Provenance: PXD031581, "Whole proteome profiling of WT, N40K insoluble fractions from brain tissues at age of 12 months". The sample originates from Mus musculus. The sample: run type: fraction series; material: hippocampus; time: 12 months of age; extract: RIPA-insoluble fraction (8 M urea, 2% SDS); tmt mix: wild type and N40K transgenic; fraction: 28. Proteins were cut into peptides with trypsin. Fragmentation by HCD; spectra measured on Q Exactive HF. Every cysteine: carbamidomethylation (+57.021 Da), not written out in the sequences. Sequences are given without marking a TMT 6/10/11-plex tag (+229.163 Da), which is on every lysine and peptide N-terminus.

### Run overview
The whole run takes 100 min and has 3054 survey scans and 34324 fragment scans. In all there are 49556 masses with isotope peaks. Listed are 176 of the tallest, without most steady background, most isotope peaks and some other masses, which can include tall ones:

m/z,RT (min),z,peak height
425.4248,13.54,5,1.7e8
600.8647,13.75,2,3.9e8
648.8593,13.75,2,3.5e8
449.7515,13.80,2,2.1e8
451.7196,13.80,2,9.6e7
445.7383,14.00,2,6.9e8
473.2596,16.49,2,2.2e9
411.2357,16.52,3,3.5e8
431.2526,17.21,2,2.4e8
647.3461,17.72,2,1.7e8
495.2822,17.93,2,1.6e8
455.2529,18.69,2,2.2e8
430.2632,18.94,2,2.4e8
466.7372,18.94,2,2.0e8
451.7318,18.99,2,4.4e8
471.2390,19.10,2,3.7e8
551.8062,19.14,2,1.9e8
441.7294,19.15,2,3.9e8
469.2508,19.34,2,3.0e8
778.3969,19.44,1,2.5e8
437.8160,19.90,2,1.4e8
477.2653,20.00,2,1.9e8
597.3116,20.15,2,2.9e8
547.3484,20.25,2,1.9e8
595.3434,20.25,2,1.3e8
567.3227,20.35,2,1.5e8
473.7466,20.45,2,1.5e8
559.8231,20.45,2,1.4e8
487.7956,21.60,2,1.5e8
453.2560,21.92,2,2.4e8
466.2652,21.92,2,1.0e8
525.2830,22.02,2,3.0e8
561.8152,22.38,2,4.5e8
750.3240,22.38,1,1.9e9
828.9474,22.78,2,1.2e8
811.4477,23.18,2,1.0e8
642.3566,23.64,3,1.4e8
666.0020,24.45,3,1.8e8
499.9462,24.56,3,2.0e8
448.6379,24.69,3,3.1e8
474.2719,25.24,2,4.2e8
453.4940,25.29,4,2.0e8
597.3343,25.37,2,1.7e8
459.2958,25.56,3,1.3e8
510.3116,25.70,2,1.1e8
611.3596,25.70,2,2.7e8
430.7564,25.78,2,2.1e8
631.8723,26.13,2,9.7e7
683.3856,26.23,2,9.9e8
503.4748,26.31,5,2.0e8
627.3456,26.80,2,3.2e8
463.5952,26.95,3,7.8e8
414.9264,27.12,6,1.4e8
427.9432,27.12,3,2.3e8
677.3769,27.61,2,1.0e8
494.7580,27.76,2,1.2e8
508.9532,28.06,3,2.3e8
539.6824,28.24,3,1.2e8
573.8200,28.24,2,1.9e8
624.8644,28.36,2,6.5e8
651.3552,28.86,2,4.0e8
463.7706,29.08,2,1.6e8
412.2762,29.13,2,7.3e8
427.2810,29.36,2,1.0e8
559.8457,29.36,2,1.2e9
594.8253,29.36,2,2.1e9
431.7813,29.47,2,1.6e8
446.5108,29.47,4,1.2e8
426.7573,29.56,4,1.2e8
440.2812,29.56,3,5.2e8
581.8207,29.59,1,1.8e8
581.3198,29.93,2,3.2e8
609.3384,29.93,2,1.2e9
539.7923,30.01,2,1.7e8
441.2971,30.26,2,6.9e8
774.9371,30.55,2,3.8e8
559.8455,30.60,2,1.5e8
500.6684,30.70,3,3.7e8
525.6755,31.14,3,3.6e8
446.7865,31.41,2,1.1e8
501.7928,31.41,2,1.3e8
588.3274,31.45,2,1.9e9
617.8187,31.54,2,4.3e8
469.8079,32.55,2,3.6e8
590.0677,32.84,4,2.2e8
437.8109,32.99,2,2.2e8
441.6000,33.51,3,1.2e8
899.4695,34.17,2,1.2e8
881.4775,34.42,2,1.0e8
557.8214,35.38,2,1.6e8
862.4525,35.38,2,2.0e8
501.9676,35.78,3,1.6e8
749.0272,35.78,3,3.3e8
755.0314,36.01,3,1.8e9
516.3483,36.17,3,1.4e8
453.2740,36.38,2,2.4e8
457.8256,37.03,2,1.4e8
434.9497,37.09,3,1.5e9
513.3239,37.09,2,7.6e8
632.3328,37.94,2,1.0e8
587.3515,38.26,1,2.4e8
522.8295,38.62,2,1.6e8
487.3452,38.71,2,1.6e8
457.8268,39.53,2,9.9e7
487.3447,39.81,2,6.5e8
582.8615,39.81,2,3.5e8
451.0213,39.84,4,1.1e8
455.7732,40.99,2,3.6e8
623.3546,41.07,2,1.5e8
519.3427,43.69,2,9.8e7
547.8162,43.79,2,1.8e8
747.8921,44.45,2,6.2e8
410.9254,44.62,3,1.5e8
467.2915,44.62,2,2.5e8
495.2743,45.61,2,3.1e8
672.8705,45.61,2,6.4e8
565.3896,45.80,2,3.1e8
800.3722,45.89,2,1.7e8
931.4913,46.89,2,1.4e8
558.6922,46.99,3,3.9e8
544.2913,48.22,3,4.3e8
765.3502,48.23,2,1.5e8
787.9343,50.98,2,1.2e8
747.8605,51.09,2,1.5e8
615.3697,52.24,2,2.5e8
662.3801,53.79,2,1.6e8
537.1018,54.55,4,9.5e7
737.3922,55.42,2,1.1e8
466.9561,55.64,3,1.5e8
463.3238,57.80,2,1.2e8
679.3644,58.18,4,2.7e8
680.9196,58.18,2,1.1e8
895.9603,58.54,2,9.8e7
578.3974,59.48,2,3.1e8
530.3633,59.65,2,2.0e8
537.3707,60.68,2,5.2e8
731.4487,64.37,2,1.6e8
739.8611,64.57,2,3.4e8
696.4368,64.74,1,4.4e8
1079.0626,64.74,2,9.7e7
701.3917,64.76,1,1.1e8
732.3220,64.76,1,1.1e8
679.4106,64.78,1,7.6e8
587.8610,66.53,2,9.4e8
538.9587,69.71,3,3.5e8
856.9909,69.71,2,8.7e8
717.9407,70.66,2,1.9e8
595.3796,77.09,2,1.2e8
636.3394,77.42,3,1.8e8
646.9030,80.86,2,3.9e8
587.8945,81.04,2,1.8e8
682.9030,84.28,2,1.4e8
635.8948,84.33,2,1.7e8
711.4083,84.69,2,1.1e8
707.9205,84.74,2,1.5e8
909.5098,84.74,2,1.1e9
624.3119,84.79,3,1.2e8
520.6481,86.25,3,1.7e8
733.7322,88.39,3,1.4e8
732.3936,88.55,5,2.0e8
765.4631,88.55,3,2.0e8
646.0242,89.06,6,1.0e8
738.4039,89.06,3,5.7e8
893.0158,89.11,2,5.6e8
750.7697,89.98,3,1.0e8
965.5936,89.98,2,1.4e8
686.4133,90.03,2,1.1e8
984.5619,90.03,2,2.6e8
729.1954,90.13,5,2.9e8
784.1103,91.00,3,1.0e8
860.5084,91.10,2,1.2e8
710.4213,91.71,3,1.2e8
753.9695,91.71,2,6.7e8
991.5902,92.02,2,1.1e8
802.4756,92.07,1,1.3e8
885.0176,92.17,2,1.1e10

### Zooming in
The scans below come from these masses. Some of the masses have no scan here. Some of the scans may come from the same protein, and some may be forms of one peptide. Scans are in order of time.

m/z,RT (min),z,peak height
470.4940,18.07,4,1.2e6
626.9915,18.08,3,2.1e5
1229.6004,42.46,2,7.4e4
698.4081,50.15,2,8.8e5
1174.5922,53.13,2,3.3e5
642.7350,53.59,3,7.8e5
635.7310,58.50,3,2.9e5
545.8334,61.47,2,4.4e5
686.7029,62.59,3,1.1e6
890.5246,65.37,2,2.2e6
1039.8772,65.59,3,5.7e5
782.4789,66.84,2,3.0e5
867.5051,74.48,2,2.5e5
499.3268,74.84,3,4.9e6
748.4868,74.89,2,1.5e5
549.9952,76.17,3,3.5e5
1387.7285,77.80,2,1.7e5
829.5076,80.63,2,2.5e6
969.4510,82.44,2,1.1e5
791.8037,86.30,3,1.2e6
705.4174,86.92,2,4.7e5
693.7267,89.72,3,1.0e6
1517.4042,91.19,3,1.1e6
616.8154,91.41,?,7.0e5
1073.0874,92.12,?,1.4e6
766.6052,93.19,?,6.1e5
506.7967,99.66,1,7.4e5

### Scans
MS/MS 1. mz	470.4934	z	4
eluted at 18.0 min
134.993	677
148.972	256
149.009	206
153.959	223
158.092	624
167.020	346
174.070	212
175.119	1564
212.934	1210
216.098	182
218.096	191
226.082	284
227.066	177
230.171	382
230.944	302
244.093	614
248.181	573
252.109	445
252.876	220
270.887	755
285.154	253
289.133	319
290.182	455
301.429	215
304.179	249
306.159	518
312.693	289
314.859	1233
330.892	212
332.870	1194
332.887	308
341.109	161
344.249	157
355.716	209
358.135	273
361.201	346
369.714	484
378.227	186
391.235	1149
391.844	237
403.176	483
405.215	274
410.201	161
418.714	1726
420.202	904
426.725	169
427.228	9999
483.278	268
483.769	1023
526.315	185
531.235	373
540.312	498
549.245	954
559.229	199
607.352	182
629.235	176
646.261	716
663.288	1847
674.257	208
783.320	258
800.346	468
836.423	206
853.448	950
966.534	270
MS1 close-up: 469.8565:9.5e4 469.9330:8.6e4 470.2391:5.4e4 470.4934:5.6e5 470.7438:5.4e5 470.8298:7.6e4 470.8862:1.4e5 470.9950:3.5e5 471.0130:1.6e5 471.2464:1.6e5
Proposed sequence: RTHNDIIHNENMR [high]
Source protein: Ezrin (Ezr, P26040)
Peak assignments:
mz,ion
175.119,y1
306.159,y2
420.202,y3
549.245,y4
663.288,y5
800.346,y6
312.693,b3++
369.714,b4++
853.448,b5
427.228,b5++
285.154,b5+++
966.534,b6
483.769,b6++
540.312,b7++
158.092,y1-NH3
289.133,y2-NH3
403.176,y3-NH3
531.235,y4-H2O
646.261,y5-NH3
783.320,y6-NH3
607.352,b3-NH3
304.179,b3-NH3++
361.201,b4-NH3++
836.423,b5-NH3
418.714,b5-NH3++
216.098,internal-NE-CO
226.082,internal-NE-H2O
244.093,internal-NE
252.109,internal-HN
358.135,internal-NEN
230.171,cleaved tag

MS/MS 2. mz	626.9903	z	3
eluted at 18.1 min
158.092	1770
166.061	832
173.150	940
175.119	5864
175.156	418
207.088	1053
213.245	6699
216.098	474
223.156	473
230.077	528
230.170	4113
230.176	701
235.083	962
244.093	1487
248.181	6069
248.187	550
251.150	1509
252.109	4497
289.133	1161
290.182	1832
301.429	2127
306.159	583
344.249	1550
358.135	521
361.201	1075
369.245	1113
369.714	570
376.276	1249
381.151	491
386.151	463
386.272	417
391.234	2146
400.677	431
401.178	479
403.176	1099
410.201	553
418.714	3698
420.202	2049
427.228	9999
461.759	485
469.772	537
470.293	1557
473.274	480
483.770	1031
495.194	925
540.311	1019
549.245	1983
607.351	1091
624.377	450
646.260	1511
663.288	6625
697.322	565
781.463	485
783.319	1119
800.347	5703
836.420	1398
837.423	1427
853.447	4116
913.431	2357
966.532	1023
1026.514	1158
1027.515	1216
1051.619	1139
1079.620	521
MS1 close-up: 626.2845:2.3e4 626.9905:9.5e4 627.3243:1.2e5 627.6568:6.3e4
The same neutral mass as scan 1, in a different charge state and at about the same time. Recurring here: that scan's b6++, b7++, y1, y2, y3, y4, y5 and y6.
Proposed sequence: RTHNDIIHNENMR [high]
Source protein: Ezrin (Ezr, P26040)
Peak assignments:
mz,ion
175.119,y1
306.159,y2
420.202,y3
549.245,y4
663.288,y5
800.347,y6
400.677,y6++
913.431,y7
1026.514,y8
386.272,b1
624.377,b3
369.714,b4++
853.447,b5
427.228,b5++
966.532,b6
483.770,b6++
1079.620,b7
540.311,b7++
158.092,y1-NH3
289.133,y2-NH3
403.176,y3-NH3
646.260,y5-NH3
783.319,y6-NH3
470.293,b2-NH3
607.351,b3-NH3
361.201,b4-NH3++
836.420,b5-NH3
418.714,b5-NH3++
1051.619,a7
216.098,internal-NE-CO
223.156,internal-IH-CO
230.077,internal-ND
244.093,internal-NE
251.150,internal-IH
252.109,internal-HN
358.135,internal-NEN
381.151,internal-HNE
495.194,internal-HNEN
230.170,cleaved tag
837.423,b5-NH3 isotope
1027.515,y8 isotope

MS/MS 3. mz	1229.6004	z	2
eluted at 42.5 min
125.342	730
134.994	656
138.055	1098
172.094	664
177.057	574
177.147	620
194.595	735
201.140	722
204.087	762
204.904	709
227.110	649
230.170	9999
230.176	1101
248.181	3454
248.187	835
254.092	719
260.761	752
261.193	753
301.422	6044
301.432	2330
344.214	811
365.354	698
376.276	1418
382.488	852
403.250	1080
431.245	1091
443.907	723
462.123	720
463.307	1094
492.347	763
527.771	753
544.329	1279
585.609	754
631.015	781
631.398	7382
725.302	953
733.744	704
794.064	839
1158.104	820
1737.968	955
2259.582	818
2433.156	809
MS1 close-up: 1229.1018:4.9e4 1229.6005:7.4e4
Proposed sequence: NSIENSLSSSDCTSDPASK as its M+1 isotope [fairly high]
Source protein: Prominin-1 (Prom1, O54990)
Peak assignments:
mz,ion
376.276,y1
463.307,y2
631.398,y4
344.214,b1
431.245,b2
544.329,b3
403.250,a2
230.170,cleaved tag

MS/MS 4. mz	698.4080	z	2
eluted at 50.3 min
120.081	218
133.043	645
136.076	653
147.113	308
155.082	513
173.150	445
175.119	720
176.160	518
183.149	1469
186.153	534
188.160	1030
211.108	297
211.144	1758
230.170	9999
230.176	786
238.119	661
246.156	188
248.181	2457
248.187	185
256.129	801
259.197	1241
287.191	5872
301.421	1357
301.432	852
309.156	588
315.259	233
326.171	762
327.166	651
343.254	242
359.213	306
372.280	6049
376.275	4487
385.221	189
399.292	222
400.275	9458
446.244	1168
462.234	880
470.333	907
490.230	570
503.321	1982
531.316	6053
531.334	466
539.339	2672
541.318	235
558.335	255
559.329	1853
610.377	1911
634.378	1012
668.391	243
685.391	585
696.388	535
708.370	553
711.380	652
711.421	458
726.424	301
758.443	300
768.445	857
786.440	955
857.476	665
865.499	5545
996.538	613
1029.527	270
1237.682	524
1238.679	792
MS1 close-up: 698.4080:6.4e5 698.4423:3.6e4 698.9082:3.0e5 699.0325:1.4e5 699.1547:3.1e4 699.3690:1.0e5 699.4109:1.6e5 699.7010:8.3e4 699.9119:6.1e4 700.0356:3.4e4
Proposed sequence: GLMPGTAYK [high]
Source protein: Neuronal cell adhesion molecule (Nrcam, Q810U4)
Peak assignments:
mz,ion
376.275,y1
539.339,y2
610.377,y3
711.421,y4
768.445,y5
865.499,y6
996.538,y7
287.191,b1
400.275,b2
531.316,b3
685.391,b5
786.440,b6
857.476,b7
259.197,a1
372.280,a2
503.321,a3
758.443,a6
155.082,internal-PG
238.119,internal-PGT-H2O
256.129,internal-PGT
327.166,internal-PGTA
490.230,internal-PGTAY
136.076,imm. Y
230.170,cleaved tag
Likely also present: ESLHCPLNEEVIAQAR (3+), giving y1 175.119, y2 246.156, b2 446.244, y5 558.335, b3 559.329, b4 696.388, y9 1029.527

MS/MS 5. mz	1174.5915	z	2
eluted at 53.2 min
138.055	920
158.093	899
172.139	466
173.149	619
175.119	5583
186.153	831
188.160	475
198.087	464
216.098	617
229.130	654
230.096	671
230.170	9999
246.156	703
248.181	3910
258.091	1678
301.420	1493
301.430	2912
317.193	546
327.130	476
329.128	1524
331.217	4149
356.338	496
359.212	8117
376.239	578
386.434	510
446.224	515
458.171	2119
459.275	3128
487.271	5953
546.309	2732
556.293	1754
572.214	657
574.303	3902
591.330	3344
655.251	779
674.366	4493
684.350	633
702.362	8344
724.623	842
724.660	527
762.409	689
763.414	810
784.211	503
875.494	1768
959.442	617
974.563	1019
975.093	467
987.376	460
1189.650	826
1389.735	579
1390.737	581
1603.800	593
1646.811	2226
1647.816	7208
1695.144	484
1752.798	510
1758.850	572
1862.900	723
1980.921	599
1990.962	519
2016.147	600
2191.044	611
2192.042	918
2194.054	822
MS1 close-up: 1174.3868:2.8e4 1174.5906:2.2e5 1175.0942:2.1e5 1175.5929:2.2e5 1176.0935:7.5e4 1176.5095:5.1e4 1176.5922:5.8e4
Proposed sequence: EQSQPCAENTVLSSGLTAAR [high]
Source protein: Casein kinase II subunit alpha' (Csnk2a2, O54833)
Peak assignments:
mz,ion
175.119,y1
246.156,y2
317.193,y3
762.409,y8
875.494,y9
974.563,y10
1189.650,y12
1389.735,y14
1646.811,y16
359.212,b1
487.271,b2
574.303,b3
702.362,b4
959.442,b6
158.093,y1-NH3
229.130,y2-NH3
556.293,b3-H2O
684.350,b4-H2O
331.217,a1
459.275,a2
546.309,a3
674.366,a4
198.087,internal-QS-H2O
216.098,internal-QS
230.096,internal-PC-CO
258.091,internal-PC
329.128,internal-PCA
458.171,internal-PCAE
572.214,internal-PCAEN
230.170,cleaved tag
1390.737,y14 isotope

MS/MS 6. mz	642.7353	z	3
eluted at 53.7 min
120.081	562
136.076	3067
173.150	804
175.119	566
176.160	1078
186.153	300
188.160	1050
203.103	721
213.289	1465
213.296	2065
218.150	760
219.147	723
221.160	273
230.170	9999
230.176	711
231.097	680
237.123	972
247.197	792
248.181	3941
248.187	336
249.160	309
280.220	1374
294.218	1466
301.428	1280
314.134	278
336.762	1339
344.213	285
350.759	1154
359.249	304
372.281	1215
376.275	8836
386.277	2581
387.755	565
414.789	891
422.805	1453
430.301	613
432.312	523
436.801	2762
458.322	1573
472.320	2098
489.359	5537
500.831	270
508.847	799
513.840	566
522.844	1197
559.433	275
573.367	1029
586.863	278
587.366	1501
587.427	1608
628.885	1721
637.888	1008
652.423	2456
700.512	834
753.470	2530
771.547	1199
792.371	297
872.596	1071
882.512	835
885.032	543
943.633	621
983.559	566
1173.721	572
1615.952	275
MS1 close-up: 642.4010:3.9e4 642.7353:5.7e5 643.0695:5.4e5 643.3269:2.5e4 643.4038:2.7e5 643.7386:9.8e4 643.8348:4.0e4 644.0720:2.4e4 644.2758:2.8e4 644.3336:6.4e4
Proposed sequence: KLATATETYIK [fairly high]
Peak assignments:
mz,ion
376.275,y1
489.359,y2
652.423,y3
753.470,y4
882.512,y5
983.559,y6
587.427,b1
294.218,b1++
700.512,b2
350.759,b2++
771.547,b3
386.277,b3++
872.596,b4
436.801,b4++
943.633,b5
472.320,b5++
522.844,b6++
1173.721,b7
587.366,b7++
637.888,b8++
359.249,y1-NH3
513.840,b6-H2O++
628.885,b8-H2O++
559.433,a1
203.103,internal-TE-CO
231.097,internal-TE
136.076,imm. Y
230.170,cleaved tag

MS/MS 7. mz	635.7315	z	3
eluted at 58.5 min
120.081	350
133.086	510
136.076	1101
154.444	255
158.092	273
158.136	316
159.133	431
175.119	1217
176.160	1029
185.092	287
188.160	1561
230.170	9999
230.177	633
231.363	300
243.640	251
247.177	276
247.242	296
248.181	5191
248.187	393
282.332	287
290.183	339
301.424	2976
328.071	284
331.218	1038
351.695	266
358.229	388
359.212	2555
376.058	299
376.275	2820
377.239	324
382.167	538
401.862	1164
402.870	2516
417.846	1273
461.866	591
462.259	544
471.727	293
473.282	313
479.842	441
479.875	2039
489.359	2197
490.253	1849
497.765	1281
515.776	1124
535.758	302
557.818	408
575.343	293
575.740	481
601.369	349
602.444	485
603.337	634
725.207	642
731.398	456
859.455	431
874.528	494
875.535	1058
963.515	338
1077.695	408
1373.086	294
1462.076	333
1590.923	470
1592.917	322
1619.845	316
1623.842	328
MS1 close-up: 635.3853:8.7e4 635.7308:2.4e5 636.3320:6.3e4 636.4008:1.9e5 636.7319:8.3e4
Proposed sequence: EMLQQSKILK [high]
Source protein: Heat shock protein HSP 90-beta (Hsp90ab1, P11499) (or a close relative)
Peak assignments:
mz,ion
376.275,y1
489.359,y2
602.444,y3
359.212,b1
490.253,b2
603.337,b3
731.398,b4
859.455,b5
331.218,a1
462.259,a2
575.343,a3
230.170,cleaved tag

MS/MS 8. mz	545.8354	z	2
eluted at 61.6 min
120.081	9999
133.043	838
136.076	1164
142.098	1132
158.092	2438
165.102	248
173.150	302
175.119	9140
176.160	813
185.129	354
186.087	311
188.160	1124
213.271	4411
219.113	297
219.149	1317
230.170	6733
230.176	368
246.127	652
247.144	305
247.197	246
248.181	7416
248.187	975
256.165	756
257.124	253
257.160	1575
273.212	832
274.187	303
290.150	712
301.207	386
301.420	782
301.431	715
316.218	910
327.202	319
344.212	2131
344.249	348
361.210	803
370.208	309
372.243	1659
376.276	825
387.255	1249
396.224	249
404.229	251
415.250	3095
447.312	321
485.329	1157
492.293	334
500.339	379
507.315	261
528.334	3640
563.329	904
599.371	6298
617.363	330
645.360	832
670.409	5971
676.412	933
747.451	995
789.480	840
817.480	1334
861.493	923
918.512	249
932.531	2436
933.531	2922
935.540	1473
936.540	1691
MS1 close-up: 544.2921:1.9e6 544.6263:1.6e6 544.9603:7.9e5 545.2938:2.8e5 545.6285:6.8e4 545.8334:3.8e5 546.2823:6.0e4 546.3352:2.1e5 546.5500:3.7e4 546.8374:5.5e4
Proposed sequence: NALAAFVR [high]
Source protein: Dihydroxyacetone phosphate acyltransferase (Gnpat, P98192)
Peak assignments:
mz,ion
175.119,y1
274.187,y2
492.293,y4
563.329,y5
676.412,y6
747.451,y7
344.212,b1
415.250,b2
528.334,b3
599.371,b4
670.409,b5
817.480,b6
158.092,y1-NH3
257.160,y2-NH3
404.229,y3-NH3
316.218,a1
387.255,a2
500.339,a3
789.480,a6
185.129,internal-AL
219.113,internal-AF
219.149,internal-FV-CO
247.144,internal-FV
256.165,internal-ALA
290.150,internal-AAF
327.202,internal-ALAA
120.081,imm. F
230.170,cleaved tag

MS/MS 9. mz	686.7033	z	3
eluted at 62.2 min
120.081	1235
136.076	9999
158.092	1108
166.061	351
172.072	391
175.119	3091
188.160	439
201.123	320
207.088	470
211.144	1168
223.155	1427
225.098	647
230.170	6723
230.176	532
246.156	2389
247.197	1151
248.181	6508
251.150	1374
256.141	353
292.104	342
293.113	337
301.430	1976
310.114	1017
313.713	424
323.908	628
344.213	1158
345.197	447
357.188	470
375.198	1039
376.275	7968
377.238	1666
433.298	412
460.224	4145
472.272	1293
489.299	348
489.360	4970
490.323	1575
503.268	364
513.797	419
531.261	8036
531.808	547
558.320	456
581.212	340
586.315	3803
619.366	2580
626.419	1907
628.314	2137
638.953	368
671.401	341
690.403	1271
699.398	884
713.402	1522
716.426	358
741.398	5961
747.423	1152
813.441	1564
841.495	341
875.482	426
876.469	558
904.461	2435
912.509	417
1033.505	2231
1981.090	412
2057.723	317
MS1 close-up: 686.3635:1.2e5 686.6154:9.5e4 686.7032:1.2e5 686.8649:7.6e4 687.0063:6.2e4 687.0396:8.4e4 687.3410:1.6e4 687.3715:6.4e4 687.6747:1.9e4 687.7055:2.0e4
Proposed sequence: N(deam)DAPLYEINGDHLK [high]
Source protein: Glypican-4 (Gpc4, P51655)
Peak assignments:
mz,ion
376.275,y1
489.360,y2
626.419,y3
313.713,y3++
912.509,y6
345.197,b1
460.224,b2
531.261,b3
628.314,b4
741.398,b5
904.461,b6
1033.505,b7
503.268,a3
713.402,a5
876.469,a6
172.072,internal-NG
211.144,internal-PL
223.155,internal-HL-CO
251.150,internal-HL
293.113,internal-YE
310.114,internal-GDH
136.076,imm. Y
230.170,cleaved tag

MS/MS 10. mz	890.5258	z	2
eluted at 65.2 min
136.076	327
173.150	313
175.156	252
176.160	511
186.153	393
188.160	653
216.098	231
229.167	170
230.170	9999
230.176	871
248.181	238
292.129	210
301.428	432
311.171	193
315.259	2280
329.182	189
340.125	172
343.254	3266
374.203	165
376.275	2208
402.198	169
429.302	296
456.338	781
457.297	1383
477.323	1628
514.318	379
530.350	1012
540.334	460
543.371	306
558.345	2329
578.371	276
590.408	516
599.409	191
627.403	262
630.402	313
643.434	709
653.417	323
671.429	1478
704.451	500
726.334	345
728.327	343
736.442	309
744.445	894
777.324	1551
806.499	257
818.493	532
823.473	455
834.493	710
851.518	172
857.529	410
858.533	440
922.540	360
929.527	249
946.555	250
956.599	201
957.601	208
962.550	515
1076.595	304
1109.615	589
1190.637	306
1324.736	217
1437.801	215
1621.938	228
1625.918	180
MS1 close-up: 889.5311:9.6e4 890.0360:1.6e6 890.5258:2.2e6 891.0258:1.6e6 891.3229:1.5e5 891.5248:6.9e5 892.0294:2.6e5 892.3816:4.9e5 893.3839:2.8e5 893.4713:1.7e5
Proposed sequence: LNTIYQNNLTK [high]
Source protein: Glutathione reductase, mitochondrial (Gsr, P47791)
Peak assignments:
mz,ion
376.275,y1
477.323,y2
590.408,y3
704.451,y4
818.493,y5
946.555,y6
1109.615,y7
1437.801,y10
343.254,b1
457.297,b2
558.345,b3
671.429,b4
834.493,b5
962.550,b6
1076.595,b7
1190.637,b8
929.527,y6-NH3
540.334,b3-H2O
653.417,b4-H2O
315.259,a1
429.302,a2
530.350,a3
643.434,a4
806.499,a5
216.098,internal-NT
292.129,internal-YQ
311.171,internal-NTI-H2O
329.182,internal-NTI
136.076,imm. Y
230.170,cleaved tag
Likely also present: IISSNIVSGTTTK (2+), giving b2 456.338, b3 543.371, y3 578.371, b4 630.402, y5 736.442, b5 744.445, y6 823.473, b6 857.529, y7 922.540, b7 956.599

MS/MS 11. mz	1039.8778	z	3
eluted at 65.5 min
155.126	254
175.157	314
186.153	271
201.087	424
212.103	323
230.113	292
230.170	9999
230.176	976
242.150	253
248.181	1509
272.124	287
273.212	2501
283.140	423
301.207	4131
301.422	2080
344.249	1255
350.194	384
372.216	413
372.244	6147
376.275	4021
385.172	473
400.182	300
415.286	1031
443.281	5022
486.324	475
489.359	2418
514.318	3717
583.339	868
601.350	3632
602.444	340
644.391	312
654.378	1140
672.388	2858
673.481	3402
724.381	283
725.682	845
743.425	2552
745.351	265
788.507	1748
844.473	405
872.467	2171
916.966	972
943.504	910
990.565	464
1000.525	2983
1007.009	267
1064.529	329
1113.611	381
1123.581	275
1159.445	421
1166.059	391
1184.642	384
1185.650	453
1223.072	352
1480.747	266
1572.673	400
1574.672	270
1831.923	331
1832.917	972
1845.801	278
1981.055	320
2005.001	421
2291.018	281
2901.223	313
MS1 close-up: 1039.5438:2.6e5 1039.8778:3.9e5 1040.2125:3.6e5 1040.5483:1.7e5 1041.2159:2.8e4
Proposed sequence: not identified

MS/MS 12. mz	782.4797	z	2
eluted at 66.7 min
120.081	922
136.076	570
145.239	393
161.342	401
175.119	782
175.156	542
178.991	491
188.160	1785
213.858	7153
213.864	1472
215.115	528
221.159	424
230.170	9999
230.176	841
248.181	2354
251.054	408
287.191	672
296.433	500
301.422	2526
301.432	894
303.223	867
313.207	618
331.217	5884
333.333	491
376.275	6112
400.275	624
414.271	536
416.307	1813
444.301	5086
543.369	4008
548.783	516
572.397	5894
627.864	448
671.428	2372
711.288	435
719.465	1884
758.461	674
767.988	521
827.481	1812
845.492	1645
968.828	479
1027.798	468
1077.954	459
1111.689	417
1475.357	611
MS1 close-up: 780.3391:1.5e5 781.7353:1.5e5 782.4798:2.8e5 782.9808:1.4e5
Proposed sequence: TIVQSSFPVK [high]
Source protein: Integrator complex subunit 8 (Ints8, Q80V86)
Peak assignments:
mz,ion
376.275,y1
572.397,y3
719.465,y4
331.217,b1
444.301,b2
543.369,b3
671.428,b4
758.461,b5
845.492,b6
827.481,b6-H2O
303.223,a1
416.307,a2
120.081,imm. F
230.170,cleaved tag

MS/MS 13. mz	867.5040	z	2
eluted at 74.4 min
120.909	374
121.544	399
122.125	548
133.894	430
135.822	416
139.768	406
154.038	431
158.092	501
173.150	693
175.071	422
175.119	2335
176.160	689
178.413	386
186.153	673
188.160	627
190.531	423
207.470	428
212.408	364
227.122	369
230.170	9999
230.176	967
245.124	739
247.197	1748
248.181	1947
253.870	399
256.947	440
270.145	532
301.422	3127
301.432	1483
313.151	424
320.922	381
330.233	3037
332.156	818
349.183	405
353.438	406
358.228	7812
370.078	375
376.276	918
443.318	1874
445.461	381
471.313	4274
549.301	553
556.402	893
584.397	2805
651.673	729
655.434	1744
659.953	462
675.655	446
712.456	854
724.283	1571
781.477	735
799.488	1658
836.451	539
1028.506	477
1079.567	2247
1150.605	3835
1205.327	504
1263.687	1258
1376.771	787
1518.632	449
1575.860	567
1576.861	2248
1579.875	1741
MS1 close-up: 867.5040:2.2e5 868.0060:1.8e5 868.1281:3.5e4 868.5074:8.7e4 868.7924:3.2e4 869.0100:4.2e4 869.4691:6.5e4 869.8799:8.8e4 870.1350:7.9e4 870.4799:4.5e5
Proposed sequence: QLLAGSVSVTSLSSR [high]
Source protein: AP2 associated kinase 1 (Aak1, A0A571BEI2)
Peak assignments:
mz,ion
175.119,y1
349.183,y3
549.301,y5
836.451,y8
1079.567,y11
1150.605,y12
1263.687,y13
1376.771,y14
358.228,b1
471.313,b2
584.397,b3
655.434,b4
712.456,b5
799.488,b6
158.092,y1-NH3
245.124,y2-NH3
332.156,y3-NH3
781.477,b6-H2O
330.233,a1
443.318,a2
556.402,a3
175.071,internal-SS
230.170,cleaved tag

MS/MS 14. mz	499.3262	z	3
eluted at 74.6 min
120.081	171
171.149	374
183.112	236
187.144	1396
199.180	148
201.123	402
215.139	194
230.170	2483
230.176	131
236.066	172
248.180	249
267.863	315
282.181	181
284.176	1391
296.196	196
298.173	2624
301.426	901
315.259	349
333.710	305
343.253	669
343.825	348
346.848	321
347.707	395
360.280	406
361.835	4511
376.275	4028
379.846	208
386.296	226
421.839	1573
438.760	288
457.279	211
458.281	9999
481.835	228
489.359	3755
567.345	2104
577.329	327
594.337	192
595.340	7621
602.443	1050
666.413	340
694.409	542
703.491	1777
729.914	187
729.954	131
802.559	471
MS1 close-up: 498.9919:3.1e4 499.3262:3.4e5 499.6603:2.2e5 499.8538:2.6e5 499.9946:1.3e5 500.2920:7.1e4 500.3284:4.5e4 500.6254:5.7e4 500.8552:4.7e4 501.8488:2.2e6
Proposed sequence: LDHVVTIIK [high]
Source protein: Protein arginine N-methyltransferase 1 (Prmt1, Q9JIF0)
Peak assignments:
mz,ion
376.275,y1
489.359,y2
602.443,y3
703.491,y4
802.559,y5
343.253,b1
458.281,b2
595.340,b3
298.173,b3++
694.409,b4
347.707,b4++
577.329,b3-H2O
438.760,b6-H2O++
315.259,a1
567.345,a3
666.413,a4
183.112,internal-VT-H2O
187.144,internal-TI-CO
201.123,internal-VT
215.139,internal-TI
230.170,cleaved tag

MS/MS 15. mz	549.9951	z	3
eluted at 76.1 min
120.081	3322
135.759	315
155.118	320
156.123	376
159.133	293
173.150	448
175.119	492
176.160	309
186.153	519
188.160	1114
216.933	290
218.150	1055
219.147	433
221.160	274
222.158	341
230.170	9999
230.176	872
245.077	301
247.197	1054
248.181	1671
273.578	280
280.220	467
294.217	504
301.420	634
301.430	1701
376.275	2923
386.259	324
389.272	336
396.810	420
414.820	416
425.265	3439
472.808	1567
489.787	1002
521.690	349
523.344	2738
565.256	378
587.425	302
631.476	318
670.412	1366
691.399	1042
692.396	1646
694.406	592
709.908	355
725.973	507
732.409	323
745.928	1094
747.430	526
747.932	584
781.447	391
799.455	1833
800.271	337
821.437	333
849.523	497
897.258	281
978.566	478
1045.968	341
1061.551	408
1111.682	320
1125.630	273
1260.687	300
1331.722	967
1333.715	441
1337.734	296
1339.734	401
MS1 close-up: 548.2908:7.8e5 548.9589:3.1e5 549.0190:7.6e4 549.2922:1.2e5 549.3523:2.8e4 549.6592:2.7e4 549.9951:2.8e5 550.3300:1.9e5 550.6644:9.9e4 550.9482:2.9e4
Proposed sequence: KFDEFFK [high]
Source protein: Glypican-4 (Gpc4, P51655)
Peak assignments:
mz,ion
376.275,y1
523.344,y2
670.412,y3
799.455,y4
1061.551,y6
587.425,b1
294.217,b1++
849.523,b3
425.265,b3++
978.566,b4
489.787,b4++
1125.630,b5
781.447,y4-H2O
120.081,imm. F
230.170,cleaved tag

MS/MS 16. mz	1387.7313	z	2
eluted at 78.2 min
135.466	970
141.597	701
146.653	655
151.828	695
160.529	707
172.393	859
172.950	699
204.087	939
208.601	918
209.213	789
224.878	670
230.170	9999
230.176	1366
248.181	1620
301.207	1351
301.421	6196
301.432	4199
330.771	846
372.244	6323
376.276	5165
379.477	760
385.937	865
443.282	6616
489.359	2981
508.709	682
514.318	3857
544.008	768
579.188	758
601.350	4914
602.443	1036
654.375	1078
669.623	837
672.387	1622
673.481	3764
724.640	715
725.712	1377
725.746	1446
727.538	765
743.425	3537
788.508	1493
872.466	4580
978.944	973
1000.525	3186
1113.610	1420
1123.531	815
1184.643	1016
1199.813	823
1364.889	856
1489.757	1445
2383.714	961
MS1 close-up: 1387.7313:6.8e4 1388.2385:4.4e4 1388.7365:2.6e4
Proposed sequence: AAAASAAEAGIATPGTEDSDDALLK [high]
Source protein: 26S proteasome non-ATPase regulatory subunit 4 (Psmd4, O35226)
Peak assignments:
mz,ion
376.276,y1
489.359,y2
602.443,y3
673.481,y4
788.508,y5
1489.757,y12
301.207,b1
372.244,b2
443.282,b3
514.318,b4
601.350,b5
672.387,b6
743.425,b7
872.466,b8
1000.525,b10
1113.610,b11
1184.643,b12
654.375,b6-H2O
230.170,cleaved tag

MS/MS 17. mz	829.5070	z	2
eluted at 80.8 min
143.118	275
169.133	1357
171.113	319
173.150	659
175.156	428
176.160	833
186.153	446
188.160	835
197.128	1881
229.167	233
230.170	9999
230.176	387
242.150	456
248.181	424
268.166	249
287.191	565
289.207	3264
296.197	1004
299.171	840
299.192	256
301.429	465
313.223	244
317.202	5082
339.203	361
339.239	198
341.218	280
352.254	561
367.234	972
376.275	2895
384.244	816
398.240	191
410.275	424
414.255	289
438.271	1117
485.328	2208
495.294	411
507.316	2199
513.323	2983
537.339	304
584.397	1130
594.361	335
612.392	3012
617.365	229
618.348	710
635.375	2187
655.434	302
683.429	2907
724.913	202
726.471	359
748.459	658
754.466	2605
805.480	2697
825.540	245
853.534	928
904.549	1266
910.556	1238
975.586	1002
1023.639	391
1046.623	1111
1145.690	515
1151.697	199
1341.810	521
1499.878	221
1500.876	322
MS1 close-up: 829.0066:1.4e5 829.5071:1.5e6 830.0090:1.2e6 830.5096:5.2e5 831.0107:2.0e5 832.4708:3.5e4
Proposed sequence: SPVVAAVGIQMK [high]
Source protein: Voltage-dependent calcium channel subunit alpha-2/delta-3 (Cacna2d3, Q9Z1L5)
Peak assignments:
mz,ion
376.275,y1
507.316,y2
635.375,y3
748.459,y4
805.480,y5
904.549,y6
975.586,y7
1046.623,y8
1145.690,y9
1341.810,y11
317.202,b1
414.255,b2
513.323,b3
612.392,b4
683.429,b5
754.466,b6
853.534,b7
910.556,b8
1023.639,b9
1151.697,b10
617.365,y3-H2O
618.348,y3-NH3
289.207,a1
485.328,a3
584.397,a4
655.434,a5
726.471,a6
825.540,a7
143.118,internal-VA-CO
169.133,internal-PV-CO
171.113,internal-VA
197.128,internal-PV
242.150,internal-IQ
296.197,internal-PVV
299.171,internal-GIQ
341.218,internal-VVAA
367.234,internal-PVVA
398.240,internal-VGIQ
438.271,internal-PVVAA
537.339,internal-PVVAAV
230.170,cleaved tag

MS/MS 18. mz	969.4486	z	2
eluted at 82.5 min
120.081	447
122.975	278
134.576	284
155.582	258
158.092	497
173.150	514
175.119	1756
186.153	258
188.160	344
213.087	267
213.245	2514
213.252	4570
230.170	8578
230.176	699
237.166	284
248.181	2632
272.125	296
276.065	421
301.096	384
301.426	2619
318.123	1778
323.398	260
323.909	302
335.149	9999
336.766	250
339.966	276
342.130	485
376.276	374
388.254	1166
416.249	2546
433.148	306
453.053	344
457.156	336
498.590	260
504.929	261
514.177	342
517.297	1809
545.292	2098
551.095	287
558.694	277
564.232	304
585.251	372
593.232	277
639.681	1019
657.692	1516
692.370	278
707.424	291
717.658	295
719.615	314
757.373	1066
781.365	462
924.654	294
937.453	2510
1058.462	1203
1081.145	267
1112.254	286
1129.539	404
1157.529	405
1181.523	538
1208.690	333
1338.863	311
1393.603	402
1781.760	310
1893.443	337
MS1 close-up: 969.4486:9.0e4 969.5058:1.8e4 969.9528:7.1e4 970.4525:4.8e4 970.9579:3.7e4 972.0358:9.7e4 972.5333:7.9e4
Proposed sequence: WEPDEN(deam)GVIAFDCR [high]
Source protein: Voltage-dependent calcium channel subunit alpha-2/delta-3 (Cacna2d3, Q9Z1L5)
Peak assignments:
mz,ion
175.119,y1
335.149,y2
781.365,y6
937.453,y8
1181.523,y10
1393.603,y12
416.249,b1
545.292,b2
757.373,b4
1058.462,b7
1157.529,b8
158.092,y1-NH3
318.123,y2-NH3
433.148,y3-NH3
388.254,a1
517.297,a2
1129.539,a8
213.087,internal-PD
272.125,internal-N(deam)GV
276.065,internal-DC
342.130,internal-EPD
457.156,internal-PDEN(deam)
514.177,internal-PDEN(deam)G
120.081,imm. F
230.170,cleaved tag

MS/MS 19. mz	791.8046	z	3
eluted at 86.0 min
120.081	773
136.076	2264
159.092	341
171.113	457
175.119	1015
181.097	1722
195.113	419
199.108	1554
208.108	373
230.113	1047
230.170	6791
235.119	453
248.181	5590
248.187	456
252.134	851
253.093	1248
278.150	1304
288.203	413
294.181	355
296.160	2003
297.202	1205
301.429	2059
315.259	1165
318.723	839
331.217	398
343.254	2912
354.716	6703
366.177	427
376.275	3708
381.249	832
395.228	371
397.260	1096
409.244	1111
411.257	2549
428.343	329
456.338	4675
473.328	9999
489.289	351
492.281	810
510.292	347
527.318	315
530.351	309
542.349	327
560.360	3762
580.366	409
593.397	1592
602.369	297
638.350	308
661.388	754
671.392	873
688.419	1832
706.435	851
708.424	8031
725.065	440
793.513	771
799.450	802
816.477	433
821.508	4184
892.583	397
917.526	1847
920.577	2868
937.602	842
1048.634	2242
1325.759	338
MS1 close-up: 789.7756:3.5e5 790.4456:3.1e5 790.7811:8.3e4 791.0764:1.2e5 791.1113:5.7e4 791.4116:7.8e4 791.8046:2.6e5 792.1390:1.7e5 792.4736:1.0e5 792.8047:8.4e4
Proposed sequence: LLHDLVQPPTITQQSPK [high]
Source protein: a variant or close relative of Neuronal cell adhesion molecule (Nrcam, Q810U4)
Peak assignments:
mz,ion
376.275,y1
473.328,y2
560.360,y3
688.419,y4
816.477,y5
917.526,y6
1325.759,y10
343.254,b1
456.338,b2
593.397,b3
297.202,b3++
708.424,b4
354.716,b4++
821.508,b5
411.257,b5++
920.577,b6
1048.634,b7
542.349,y3-H2O
671.392,y4-NH3
799.450,y5-NH3
315.259,a1
428.343,a2
793.513,a5
892.583,a6
171.113,internal-PT-CO
181.097,internal-PT-H2O
195.113,internal-PP
199.108,internal-PT
230.113,internal-TQ
253.093,internal-HD
278.150,internal-PPT-H2O
296.160,internal-PPT
366.177,internal-LHD
409.244,internal-PPTI
510.292,internal-PPTIT
638.350,internal-PPTITQ
230.170,cleaved tag

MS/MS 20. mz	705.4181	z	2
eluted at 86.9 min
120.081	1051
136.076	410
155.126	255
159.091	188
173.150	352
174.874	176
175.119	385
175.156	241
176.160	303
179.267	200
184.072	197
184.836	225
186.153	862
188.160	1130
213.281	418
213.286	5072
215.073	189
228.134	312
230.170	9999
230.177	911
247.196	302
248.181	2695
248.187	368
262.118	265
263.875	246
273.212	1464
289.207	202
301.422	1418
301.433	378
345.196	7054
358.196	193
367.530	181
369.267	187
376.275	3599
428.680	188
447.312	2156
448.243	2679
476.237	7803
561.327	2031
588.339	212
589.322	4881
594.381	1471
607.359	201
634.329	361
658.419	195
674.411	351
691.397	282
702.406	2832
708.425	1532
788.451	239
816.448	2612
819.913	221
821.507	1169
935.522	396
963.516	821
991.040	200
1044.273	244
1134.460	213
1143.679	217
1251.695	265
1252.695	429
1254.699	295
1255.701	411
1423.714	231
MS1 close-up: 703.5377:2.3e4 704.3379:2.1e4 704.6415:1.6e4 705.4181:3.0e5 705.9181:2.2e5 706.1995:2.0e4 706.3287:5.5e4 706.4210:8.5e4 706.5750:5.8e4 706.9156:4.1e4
Proposed sequence: DMILNFAK [high]
Source protein: 6-phosphofructo-2-kinase/fructose-2,6-bisphosphatase 2 (Pfkfb2, P70265)
Peak assignments:
mz,ion
376.275,y1
447.312,y2
594.381,y3
708.425,y4
821.507,y5
345.196,b1
476.237,b2
589.322,b3
702.406,b4
816.448,b5
963.516,b6
691.397,y4-NH3
448.243,a2
561.327,a3
674.411,a4
788.451,a5
935.522,a6
228.134,internal-LN
262.118,internal-NF
120.081,imm. F
230.170,cleaved tag

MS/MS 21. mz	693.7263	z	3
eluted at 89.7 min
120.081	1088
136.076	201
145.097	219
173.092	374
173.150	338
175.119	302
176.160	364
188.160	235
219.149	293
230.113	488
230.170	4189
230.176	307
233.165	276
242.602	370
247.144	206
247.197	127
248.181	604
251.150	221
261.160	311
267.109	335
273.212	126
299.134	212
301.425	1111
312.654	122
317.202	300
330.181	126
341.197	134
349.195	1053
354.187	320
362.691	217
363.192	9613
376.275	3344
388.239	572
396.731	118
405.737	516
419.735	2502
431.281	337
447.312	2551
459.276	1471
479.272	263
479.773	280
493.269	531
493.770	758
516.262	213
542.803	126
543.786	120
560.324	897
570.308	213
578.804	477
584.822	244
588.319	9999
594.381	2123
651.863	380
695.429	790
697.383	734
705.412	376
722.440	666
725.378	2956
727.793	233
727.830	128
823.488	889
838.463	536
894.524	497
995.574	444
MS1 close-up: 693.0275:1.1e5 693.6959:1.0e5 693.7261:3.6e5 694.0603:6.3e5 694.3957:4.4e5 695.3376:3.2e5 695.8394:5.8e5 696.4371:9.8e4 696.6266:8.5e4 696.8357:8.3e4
Proposed sequence: SAAEHLFVTATQFAK [high]
Source protein: Rho guanine nucleotide exchange factor 12 (Arhgef12, Q8R4H2)
Peak assignments:
mz,ion
376.275,y1
447.312,y2
594.381,y3
722.440,y4
823.488,y5
894.524,y6
995.574,y7
317.202,b1
388.239,b2
459.276,b3
588.319,b4
725.378,b5
363.192,b5++
838.463,b6
419.735,b6++
493.269,b7++
542.803,b8++
705.412,y4-NH3
570.308,b4-H2O
354.187,b5-H2O++
431.281,a3
560.324,a4
697.383,a5
145.097,internal-TA-CO
173.092,internal-TA
219.149,internal-FV-CO
230.113,internal-TQ
233.165,internal-LF-CO
247.144,internal-FV
251.150,internal-HL
261.160,internal-LF
267.109,internal-EH
120.081,imm. F
230.170,cleaved tag

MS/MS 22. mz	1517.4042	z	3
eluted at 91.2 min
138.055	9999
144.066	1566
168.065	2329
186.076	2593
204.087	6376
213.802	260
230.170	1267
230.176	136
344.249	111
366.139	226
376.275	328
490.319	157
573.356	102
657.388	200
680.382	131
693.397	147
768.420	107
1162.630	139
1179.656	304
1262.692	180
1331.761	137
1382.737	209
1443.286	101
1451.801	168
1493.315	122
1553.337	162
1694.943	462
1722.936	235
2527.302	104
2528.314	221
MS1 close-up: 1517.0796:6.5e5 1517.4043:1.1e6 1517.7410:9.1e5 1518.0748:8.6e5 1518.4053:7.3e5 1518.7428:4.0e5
Proposed sequence: unknown

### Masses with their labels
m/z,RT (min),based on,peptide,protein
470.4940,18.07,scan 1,RTHNDIIHNENMR,Ezr
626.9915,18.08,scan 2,RTHNDIIHNENMR,Ezr
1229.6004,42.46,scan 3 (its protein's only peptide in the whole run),NSIENSLSSSDCTSDPASK as its M+1 isotope,Prom1 (rests on one peptide)
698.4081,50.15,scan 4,GLMPGTAYK,Nrcam
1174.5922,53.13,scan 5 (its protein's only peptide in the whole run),EQSQPCAENTVLSSGLTAAR,Csnk2a2 (rests on one peptide)
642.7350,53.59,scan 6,KLATATETYIK,-
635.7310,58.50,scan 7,EMLQQSKILK,Hsp90ab1 (or a close relative)
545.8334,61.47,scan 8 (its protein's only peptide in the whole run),NALAAFVR,Gnpat (rests on one peptide)
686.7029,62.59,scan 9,N(deam)DAPLYEINGDHLK,Gpc4
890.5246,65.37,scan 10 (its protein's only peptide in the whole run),LNTIYQNNLTK,Gsr (rests on one peptide)
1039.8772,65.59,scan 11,unassigned,-
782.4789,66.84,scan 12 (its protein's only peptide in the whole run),TIVQSSFPVK,Ints8 (rests on one peptide)
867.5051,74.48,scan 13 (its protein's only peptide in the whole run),QLLAGSVSVTSLSSR,Aak1 (rests on one peptide)
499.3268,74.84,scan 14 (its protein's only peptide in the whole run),LDHVVTIIK,Prmt1 (rests on one peptide)
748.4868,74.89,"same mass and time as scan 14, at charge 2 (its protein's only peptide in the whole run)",LDHVVTIIK,Prmt1 (rests on one peptide)
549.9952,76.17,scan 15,KFDEFFK,Gpc4
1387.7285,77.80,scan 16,AAAASAAEAGIATPGTEDSDDALLK,Psmd4
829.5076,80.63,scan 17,SPVVAAVGIQMK,Cacna2d3
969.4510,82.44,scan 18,WEPDEN(deam)GVIAFDCR,Cacna2d3
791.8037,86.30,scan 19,LLHDLVQPPTITQQSPK,a variant or close relative of Nrcam
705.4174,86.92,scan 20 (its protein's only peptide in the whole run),DMILNFAK,Pfkfb2 (rests on one peptide)
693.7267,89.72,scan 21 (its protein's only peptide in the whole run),SAAEHLFVTATQFAK,Arhgef12 (rests on one peptide)
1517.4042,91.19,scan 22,unassigned,-
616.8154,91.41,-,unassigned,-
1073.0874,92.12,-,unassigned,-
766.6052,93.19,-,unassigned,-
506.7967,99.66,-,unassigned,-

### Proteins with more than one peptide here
- Scans 4 and 19: 2 peptides of Neuronal cell adhesion molecule (Nrcam, Q810U4) or of its close relatives.
- Scans 9 and 15: 2 peptides of Glypican-4 (Gpc4, P51655). These scans cover residues 45-58 and 104-110 of its 557 residues.
- Scans 17 and 18: 2 peptides of Voltage-dependent calcium channel subunit alpha-2/delta-3 (Cacna2d3, Q9Z1L5). These scans cover residues 229-242 and 812-823 of its 1091 residues.